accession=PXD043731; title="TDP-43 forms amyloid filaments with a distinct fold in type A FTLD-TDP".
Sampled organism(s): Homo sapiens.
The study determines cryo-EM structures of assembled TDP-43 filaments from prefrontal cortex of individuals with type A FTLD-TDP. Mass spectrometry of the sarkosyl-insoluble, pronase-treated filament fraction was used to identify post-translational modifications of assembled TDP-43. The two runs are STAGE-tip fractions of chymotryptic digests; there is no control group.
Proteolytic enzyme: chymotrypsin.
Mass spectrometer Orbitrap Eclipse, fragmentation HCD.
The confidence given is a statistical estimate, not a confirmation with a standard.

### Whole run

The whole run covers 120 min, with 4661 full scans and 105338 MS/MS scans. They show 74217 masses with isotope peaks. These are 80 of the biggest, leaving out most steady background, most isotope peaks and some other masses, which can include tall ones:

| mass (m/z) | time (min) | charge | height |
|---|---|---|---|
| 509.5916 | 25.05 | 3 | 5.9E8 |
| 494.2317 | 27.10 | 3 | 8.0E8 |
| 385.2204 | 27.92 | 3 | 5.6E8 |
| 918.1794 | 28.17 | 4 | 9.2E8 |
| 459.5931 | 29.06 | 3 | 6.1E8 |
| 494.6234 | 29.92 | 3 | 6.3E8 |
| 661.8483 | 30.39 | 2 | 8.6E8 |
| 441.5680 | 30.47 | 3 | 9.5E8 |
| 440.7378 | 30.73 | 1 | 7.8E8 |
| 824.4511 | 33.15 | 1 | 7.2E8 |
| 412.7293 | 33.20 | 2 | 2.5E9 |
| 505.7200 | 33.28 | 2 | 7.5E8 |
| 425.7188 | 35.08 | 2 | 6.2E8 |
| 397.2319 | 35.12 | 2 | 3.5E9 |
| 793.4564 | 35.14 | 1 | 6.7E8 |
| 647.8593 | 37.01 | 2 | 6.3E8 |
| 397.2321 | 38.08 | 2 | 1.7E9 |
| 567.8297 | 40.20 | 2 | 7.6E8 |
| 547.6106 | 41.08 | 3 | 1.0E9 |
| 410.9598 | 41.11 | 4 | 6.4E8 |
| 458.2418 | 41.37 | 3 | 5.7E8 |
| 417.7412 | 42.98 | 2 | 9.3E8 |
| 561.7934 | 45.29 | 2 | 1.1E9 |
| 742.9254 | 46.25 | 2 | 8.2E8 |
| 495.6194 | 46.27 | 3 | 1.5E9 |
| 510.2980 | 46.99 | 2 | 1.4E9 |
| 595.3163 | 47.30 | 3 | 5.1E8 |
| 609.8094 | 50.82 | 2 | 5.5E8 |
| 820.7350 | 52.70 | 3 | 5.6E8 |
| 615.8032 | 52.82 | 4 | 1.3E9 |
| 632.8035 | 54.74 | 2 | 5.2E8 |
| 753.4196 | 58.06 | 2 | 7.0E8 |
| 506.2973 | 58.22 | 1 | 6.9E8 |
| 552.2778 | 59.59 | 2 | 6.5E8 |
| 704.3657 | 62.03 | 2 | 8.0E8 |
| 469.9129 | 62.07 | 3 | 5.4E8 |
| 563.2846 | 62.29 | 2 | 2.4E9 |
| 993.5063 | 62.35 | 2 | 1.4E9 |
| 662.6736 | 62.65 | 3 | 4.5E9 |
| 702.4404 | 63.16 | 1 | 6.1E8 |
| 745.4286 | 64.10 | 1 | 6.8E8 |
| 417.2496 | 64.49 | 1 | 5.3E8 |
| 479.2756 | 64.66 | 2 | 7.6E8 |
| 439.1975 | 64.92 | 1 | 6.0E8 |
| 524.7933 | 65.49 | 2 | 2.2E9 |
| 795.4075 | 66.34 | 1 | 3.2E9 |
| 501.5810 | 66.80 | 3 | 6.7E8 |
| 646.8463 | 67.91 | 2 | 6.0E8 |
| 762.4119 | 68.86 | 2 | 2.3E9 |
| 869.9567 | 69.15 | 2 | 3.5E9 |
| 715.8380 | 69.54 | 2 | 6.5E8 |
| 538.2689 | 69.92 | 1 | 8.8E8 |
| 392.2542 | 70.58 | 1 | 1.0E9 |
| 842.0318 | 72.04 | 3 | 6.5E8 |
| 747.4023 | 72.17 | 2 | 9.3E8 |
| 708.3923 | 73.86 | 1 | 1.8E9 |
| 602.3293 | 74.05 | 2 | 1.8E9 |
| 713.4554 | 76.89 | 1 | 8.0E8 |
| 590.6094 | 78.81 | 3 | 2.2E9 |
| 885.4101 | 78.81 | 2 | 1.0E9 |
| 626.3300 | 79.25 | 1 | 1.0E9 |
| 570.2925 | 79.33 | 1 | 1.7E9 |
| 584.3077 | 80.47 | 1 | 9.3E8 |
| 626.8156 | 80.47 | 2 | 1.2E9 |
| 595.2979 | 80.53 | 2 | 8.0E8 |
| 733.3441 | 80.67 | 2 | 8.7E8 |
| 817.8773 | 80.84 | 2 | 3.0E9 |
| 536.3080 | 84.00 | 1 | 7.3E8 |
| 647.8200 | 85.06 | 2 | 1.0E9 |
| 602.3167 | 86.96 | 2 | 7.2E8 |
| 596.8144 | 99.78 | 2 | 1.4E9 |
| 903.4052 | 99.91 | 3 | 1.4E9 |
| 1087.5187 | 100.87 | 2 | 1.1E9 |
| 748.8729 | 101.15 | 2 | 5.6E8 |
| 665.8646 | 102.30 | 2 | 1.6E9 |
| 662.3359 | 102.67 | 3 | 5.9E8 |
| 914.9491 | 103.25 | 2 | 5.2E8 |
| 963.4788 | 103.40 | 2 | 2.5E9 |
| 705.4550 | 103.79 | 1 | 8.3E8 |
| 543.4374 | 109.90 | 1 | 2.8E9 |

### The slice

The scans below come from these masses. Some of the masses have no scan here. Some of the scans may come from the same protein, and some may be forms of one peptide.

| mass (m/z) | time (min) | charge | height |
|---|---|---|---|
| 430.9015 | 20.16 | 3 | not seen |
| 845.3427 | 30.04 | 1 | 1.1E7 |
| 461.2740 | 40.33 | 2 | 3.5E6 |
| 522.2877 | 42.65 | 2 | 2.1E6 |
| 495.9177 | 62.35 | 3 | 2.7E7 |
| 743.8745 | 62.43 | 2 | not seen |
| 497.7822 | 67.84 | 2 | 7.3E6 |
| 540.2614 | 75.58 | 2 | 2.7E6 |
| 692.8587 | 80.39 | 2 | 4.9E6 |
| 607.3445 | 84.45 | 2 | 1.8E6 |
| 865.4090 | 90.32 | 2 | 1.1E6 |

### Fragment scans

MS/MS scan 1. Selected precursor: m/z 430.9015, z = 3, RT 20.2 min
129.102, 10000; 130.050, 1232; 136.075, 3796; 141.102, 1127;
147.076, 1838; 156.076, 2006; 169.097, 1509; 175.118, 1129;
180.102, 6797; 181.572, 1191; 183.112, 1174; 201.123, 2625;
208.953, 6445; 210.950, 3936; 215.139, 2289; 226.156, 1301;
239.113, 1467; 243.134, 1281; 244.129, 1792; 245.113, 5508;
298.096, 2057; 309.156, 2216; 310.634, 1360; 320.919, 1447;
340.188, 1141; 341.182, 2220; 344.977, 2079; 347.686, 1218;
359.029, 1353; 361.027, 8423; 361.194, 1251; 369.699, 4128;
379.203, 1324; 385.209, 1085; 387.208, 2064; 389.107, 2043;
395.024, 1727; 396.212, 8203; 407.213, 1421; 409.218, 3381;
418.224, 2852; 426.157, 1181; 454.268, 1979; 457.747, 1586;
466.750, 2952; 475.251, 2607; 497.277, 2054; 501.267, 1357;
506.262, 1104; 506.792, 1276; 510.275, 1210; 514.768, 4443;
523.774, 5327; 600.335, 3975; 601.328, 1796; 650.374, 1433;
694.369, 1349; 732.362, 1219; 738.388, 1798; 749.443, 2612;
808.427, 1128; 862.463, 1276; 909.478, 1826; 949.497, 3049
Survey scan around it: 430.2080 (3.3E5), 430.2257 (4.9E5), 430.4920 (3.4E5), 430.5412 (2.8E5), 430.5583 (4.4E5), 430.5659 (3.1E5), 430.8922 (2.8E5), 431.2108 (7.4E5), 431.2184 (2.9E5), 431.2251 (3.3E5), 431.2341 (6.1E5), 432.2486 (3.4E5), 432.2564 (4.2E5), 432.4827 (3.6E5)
Marked peaks:
y1-18 129.102
y10 949.497
y2-17 201.123
y10^2+ 475.251
a2 215.139
b2 243.134
y9 862.463
Likeliest peptide: IEVSGSSAKDVAK (60%); alternatively anything else (40%)
From: Protein transport protein Sec61 subunit alpha isoform 1 (SEC61A1, P61619) (or a close relative), if the peptide is right

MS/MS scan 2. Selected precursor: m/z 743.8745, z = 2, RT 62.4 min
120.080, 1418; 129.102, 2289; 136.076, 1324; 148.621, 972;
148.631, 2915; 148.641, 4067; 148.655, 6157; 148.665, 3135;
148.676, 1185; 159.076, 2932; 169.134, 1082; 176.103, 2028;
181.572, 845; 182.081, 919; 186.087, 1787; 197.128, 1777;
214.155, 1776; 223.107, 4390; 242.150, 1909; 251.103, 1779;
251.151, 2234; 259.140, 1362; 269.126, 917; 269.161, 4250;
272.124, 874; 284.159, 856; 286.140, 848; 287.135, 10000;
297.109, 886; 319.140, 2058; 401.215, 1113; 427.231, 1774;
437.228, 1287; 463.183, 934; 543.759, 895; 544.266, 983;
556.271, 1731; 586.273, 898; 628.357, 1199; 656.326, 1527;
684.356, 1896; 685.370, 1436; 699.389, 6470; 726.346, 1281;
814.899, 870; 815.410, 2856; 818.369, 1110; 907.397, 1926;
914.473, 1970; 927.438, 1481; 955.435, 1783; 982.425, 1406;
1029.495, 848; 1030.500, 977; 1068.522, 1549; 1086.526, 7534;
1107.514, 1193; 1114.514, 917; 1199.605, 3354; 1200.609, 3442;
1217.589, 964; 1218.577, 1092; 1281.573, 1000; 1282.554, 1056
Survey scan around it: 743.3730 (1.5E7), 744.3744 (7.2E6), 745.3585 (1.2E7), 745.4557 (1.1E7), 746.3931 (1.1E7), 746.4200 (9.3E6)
Marked peaks:
b3 287.135
y10 1086.526
y2 269.161
y11 isotope 1200.609
y11 1199.605
b2 159.076
y7 815.410
y2-18 251.151
y8 914.473
y6 684.356
y4 427.231
y5 556.271
y10-18 1068.522
a3 259.140
y9 isotope 1030.500
b12 1217.589
b3-18 269.126
y10^2+ 543.759
internal GDV 272.124
internal LGD 286.140
y9 1029.495
Likeliest peptide: TGQLGDVMKESAHL at M+1 (99%)
From: Lon protease homolog 2, peroxisomal (LONP2, Q86WA8)

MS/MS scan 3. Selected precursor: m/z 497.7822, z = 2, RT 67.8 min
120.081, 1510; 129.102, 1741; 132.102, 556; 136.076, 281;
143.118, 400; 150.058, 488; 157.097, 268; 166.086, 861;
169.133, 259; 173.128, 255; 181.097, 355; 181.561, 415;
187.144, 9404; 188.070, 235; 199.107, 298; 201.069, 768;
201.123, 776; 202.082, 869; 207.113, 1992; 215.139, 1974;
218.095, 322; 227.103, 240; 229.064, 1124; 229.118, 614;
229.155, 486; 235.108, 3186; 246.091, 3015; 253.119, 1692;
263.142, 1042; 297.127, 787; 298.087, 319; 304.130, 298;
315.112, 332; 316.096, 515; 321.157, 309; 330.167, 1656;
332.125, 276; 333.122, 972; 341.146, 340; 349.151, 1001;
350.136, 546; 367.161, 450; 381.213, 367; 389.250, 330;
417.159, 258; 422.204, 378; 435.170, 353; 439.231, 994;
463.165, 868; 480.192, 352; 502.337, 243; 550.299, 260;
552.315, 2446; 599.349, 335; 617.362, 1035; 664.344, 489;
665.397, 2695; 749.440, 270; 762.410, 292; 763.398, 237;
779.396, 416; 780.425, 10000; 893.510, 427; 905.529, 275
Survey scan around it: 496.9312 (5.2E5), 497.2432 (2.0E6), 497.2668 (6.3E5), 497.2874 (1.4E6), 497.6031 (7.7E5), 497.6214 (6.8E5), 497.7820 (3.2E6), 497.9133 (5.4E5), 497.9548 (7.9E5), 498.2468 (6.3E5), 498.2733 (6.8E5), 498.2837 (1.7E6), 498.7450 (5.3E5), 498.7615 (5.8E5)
Marked peaks:
y6 780.425
a2 187.144
y5 665.397
y4 552.315
b2 215.139
b3 330.167
y3 439.231
internal LD-28 201.123
internal LD 229.118
y7 893.510
y3-17 422.204
y2-17 321.157
y6-18 762.410
immonium Y 136.076
y6-17 763.398
Likeliest peptide: TLDIITRY (99%)
From: Lon protease homolog 2, peroxisomal (LONP2, Q86WA8)

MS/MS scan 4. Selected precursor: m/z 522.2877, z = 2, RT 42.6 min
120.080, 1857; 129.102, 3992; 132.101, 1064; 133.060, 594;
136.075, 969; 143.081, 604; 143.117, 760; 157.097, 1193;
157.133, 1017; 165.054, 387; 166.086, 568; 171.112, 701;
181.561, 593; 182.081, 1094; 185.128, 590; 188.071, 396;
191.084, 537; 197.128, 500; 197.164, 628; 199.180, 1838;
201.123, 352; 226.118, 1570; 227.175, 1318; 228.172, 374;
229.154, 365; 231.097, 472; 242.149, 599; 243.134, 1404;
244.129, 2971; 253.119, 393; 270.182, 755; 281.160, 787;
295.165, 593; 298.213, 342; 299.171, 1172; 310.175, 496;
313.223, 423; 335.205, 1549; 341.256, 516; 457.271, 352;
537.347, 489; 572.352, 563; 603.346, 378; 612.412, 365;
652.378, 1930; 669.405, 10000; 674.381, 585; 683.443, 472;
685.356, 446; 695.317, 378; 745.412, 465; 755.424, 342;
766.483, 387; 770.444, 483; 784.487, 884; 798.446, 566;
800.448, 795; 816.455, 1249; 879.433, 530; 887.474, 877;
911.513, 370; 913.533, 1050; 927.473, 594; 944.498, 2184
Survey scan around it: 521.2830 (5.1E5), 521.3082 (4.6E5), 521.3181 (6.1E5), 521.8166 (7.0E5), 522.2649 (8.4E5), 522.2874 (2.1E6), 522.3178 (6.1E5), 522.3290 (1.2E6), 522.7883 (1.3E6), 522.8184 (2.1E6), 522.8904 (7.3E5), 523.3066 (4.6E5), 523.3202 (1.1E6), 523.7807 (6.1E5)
Marked peaks:
y6 669.405
a2 129.102
b3 244.129
y9 944.498
y6-17 652.378
internal II-28 199.180
b3-18 226.118
y6^2+ 335.205
internal II 227.175
b2 157.097
y8 887.474
y7 800.448
y9-17 927.473
y1 133.060
y5 572.352
internal PGRII 537.347
b9 911.513
Likeliest peptide: VGSMPGRIIN (99%)
From: Lon protease homolog 2, peroxisomal (LONP2, Q86WA8)

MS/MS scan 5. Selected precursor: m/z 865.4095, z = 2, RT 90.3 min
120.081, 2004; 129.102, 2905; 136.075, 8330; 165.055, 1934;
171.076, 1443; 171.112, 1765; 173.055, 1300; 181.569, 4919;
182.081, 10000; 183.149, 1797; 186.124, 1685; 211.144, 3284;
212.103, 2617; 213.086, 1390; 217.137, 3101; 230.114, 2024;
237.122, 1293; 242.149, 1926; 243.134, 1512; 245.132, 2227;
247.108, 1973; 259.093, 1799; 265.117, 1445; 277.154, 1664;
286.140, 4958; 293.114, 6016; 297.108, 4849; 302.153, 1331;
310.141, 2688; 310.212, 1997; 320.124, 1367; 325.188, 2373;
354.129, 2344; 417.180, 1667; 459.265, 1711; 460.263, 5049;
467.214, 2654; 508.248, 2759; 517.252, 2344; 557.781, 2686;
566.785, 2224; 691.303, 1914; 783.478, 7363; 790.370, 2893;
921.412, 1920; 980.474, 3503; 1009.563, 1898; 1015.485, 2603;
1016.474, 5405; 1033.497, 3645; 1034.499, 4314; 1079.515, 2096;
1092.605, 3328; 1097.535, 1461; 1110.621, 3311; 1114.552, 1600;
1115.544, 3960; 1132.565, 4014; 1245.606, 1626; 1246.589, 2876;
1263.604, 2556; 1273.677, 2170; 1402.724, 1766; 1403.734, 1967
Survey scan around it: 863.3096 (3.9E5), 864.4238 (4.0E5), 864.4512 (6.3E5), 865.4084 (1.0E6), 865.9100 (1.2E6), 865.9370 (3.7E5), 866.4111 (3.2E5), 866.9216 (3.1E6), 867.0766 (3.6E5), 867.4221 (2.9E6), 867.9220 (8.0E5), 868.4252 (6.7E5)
Marked peaks:
y1 182.081
immonium Y 136.075
b10-17 1016.474
internal LGD 286.140
y2 297.108
b10 isotope 1034.499
b11 1132.565
b11-17 1115.544
b10 1033.497
internal ML-28 217.137
b12-17 1246.589
b10-18^2+ 508.248
b11-18^2+ 557.781
y4 467.214
b2-18 212.103
b10-18 1015.485
b12 1263.604
b3-18 325.188
y3 354.129
b10^2+ 517.252
internal ML 245.132
b11^2+ 566.785
b2 230.114
immonium F 120.081
internal IG 171.112
internal GK 186.124
internal MLGD 417.180
b11-18 1114.552
b2-17 213.086
internal FGD 320.124
internal MLG 302.153
internal GD 173.055
Likeliest peptide: QTIGKGEFGDVMLGDY (90%)
From: Tyrosine-protein kinase CSK (CSK, P41240)

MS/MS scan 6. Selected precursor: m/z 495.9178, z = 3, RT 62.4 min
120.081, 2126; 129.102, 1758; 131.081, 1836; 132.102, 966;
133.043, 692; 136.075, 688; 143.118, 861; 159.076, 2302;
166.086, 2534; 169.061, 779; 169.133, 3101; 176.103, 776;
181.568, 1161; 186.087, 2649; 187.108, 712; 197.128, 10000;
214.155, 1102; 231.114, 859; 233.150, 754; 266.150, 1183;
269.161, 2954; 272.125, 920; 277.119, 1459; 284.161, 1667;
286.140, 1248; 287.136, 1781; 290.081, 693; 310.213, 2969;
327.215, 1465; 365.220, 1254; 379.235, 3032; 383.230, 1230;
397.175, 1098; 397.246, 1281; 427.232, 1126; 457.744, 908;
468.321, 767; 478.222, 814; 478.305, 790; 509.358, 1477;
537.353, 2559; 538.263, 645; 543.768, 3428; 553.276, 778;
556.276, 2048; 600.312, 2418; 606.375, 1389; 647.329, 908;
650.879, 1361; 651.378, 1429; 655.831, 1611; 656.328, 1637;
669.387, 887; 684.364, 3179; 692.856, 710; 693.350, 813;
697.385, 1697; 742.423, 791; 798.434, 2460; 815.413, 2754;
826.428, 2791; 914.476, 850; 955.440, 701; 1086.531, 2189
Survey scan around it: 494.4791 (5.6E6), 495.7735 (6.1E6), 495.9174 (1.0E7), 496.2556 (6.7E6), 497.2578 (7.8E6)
Marked peaks:
y10^2+ 543.768
y6 684.364
y2 269.161
y7 815.413
y11^2+ 600.312
b2 159.076
y10 1086.531
y5 556.276
a2 131.081
b3 287.136
y12-17^2+ isotope 656.328
y12-17^2+ 655.831
internal LGD 286.140
y4 427.232
y1 132.102
internal GDV 272.125
y8^2+ 457.744
y8 914.476
y13^2+ 692.856
y5-18 538.263
Likeliest peptide: TGQLGDVMKESAHL (99%)
From: Lon protease homolog 2, peroxisomal (LONP2, Q86WA8)

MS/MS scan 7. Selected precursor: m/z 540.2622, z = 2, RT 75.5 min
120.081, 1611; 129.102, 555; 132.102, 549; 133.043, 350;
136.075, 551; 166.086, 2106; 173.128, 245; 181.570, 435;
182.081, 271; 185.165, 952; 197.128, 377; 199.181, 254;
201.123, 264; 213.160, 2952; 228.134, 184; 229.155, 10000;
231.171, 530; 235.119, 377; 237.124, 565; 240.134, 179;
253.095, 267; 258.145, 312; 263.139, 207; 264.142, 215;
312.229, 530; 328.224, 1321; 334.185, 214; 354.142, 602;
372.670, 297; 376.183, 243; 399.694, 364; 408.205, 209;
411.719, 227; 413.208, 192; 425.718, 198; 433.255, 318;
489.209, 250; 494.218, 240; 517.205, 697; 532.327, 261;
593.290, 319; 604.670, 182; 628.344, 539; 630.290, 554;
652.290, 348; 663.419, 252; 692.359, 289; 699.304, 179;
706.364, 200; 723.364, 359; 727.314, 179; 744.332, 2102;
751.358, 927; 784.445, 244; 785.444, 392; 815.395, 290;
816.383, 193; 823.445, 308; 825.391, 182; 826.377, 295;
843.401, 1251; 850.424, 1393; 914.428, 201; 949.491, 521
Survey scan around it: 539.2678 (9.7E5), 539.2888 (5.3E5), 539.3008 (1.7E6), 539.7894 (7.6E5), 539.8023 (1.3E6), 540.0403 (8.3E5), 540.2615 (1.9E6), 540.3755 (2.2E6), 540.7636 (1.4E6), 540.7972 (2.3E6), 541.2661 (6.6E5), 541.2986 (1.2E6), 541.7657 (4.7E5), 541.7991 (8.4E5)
Marked peaks:
y1 166.086
b6 744.332
immonium F 120.081
b7 843.401
b4 517.205
b3 354.142
y2 237.124
b5 630.290
immonium Y 136.075
b6^2+ 372.670
b7-17 826.377
a4 489.209
b7-18 825.391
Likeliest peptide: TDHYLNVAF (98%)
From: Lon protease homolog 2, peroxisomal (LONP2, Q86WA8)

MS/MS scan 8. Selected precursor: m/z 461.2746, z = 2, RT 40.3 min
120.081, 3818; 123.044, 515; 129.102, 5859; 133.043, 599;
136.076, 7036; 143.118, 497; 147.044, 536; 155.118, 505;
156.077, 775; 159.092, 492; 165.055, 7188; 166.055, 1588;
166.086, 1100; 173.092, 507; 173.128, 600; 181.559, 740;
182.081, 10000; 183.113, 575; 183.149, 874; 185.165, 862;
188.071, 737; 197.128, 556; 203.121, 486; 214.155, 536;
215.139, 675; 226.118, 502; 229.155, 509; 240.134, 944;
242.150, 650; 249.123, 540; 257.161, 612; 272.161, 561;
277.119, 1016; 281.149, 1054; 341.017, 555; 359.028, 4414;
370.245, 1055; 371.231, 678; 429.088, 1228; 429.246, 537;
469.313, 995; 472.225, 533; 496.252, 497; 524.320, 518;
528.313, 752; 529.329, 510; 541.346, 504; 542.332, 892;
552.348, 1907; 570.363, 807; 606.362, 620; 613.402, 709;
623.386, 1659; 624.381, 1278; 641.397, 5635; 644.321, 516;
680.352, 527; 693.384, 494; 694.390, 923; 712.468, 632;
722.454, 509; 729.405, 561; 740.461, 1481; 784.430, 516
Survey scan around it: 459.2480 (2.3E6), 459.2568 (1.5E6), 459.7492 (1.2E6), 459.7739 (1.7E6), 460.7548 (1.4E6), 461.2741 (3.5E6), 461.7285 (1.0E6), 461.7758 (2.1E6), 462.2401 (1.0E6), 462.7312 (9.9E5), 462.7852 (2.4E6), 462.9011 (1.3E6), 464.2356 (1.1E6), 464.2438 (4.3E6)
Marked peaks:
y1 182.081
immonium Y 136.076
b6 641.397
b5-18 552.348
b6-18 623.386
b7 740.461
b3 370.245
y2 281.149
b4 469.313
b2-17 240.134
b5 570.363
a6 613.402
internal VTAV 371.231
internal QI 242.150
a7 712.468
b2 257.161
internal VTA 272.161
internal QI-28 214.155
b7-18 722.454
internal TA 173.092
Likeliest peptide: KQIVTAVY (98%)
From: Serine/threonine-protein kinase SIK3 (SIK3, Q9Y2K2)

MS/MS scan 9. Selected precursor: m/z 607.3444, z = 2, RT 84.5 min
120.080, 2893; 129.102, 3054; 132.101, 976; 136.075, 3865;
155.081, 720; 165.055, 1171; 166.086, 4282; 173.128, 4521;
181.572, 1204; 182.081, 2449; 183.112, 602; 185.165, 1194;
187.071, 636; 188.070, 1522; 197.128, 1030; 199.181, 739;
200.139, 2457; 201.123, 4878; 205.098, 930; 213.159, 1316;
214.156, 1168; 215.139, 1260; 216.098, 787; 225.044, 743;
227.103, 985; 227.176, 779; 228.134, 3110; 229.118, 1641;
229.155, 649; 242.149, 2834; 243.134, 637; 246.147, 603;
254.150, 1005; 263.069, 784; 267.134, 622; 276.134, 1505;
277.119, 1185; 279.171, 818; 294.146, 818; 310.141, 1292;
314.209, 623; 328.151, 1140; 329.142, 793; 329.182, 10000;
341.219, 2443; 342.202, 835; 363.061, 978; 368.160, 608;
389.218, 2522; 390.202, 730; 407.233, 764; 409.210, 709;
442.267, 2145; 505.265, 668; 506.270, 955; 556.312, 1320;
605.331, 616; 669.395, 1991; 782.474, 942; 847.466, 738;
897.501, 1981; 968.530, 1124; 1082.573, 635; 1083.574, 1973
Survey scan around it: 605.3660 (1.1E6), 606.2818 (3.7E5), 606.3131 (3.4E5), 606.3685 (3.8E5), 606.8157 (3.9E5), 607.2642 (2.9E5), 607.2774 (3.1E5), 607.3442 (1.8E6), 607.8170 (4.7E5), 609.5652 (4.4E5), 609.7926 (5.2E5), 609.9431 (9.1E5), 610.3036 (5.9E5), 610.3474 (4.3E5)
Marked peaks:
b3 329.182
y2-18 228.134
b2 200.139
internal NLL 341.219
b6 669.395
b8 897.501
y2-17 229.118
b5 556.312
b9 968.530
y1 132.101
b7 782.474
internal LLD 342.202
b10 1082.573
y2 246.147
b2-17 183.112
Likeliest peptide: KAENLLLDANL (98%)
From: Serine/threonine-protein kinase SIK3 (SIK3, Q9Y2K2)

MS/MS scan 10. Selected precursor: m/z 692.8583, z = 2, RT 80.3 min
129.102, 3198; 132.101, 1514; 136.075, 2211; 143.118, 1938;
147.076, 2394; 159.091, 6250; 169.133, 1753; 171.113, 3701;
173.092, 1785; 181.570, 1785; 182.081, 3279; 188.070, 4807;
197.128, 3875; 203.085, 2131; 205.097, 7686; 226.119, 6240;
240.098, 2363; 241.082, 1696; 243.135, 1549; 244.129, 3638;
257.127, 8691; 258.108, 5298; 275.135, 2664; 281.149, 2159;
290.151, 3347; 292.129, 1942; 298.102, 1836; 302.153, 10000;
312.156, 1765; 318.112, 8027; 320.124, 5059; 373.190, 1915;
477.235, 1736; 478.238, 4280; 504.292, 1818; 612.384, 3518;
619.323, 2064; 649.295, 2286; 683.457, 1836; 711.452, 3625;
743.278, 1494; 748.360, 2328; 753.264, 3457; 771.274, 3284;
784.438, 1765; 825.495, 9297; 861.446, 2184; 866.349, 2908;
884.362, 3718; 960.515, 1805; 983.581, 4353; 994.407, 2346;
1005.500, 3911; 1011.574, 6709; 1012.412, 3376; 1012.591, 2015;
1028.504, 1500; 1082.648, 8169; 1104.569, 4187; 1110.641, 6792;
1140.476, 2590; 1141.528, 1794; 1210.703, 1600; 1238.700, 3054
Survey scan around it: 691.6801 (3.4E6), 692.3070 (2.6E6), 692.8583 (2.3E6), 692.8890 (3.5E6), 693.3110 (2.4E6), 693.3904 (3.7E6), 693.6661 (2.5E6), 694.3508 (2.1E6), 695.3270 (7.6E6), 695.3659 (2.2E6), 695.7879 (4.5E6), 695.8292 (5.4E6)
Marked peaks:
b3-18 226.119
b11 1104.569
b10 1005.500
b3 244.129
y1 182.081
immonium Y 136.075
y2 281.149
y7 784.438
y9 1028.504
Likeliest peptide: GSVLEDPVHAVVY (90%)
From: Protein transport protein Sec61 subunit alpha isoform 1 (SEC61A1, P61619)

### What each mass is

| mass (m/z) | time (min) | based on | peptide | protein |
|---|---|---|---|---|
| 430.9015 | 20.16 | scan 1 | IEVSGSSAKDVAK (uncertain) | SEC61A1 (or a close relative), if the peptide is right |
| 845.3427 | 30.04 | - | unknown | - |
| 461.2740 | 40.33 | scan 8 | KQIVTAVY | SIK3 |
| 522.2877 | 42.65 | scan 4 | VGSMPGRIIN | LONP2 |
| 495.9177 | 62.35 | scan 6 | TGQLGDVMKESAHL | LONP2 |
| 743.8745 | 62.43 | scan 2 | TGQLGDVMKESAHL at M+1 | LONP2 |
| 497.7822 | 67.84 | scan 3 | TLDIITRY | LONP2 |
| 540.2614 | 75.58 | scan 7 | TDHYLNVAF | LONP2 |
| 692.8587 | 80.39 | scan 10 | GSVLEDPVHAVVY | SEC61A1 |
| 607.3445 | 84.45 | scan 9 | KAENLLLDANL | SIK3 |
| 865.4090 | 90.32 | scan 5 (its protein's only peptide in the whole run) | QTIGKGEFGDVMLGDY | CSK (rests on one peptide) |

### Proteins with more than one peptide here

- Scans 2, 3, 4, 6 and 7: 4 peptides of Lon protease homolog 2, peroxisomal (LONP2, Q86WA8). These scans cover residues 418-427, 472-480, 548-555 and 686-699 of its 852 residues.
- Scans 8 and 9: 2 peptides of Serine/threonine-protein kinase SIK3 (SIK3, Q9Y2K2). These scans cover residues 170-177 and 190-200 of its 1321 residues.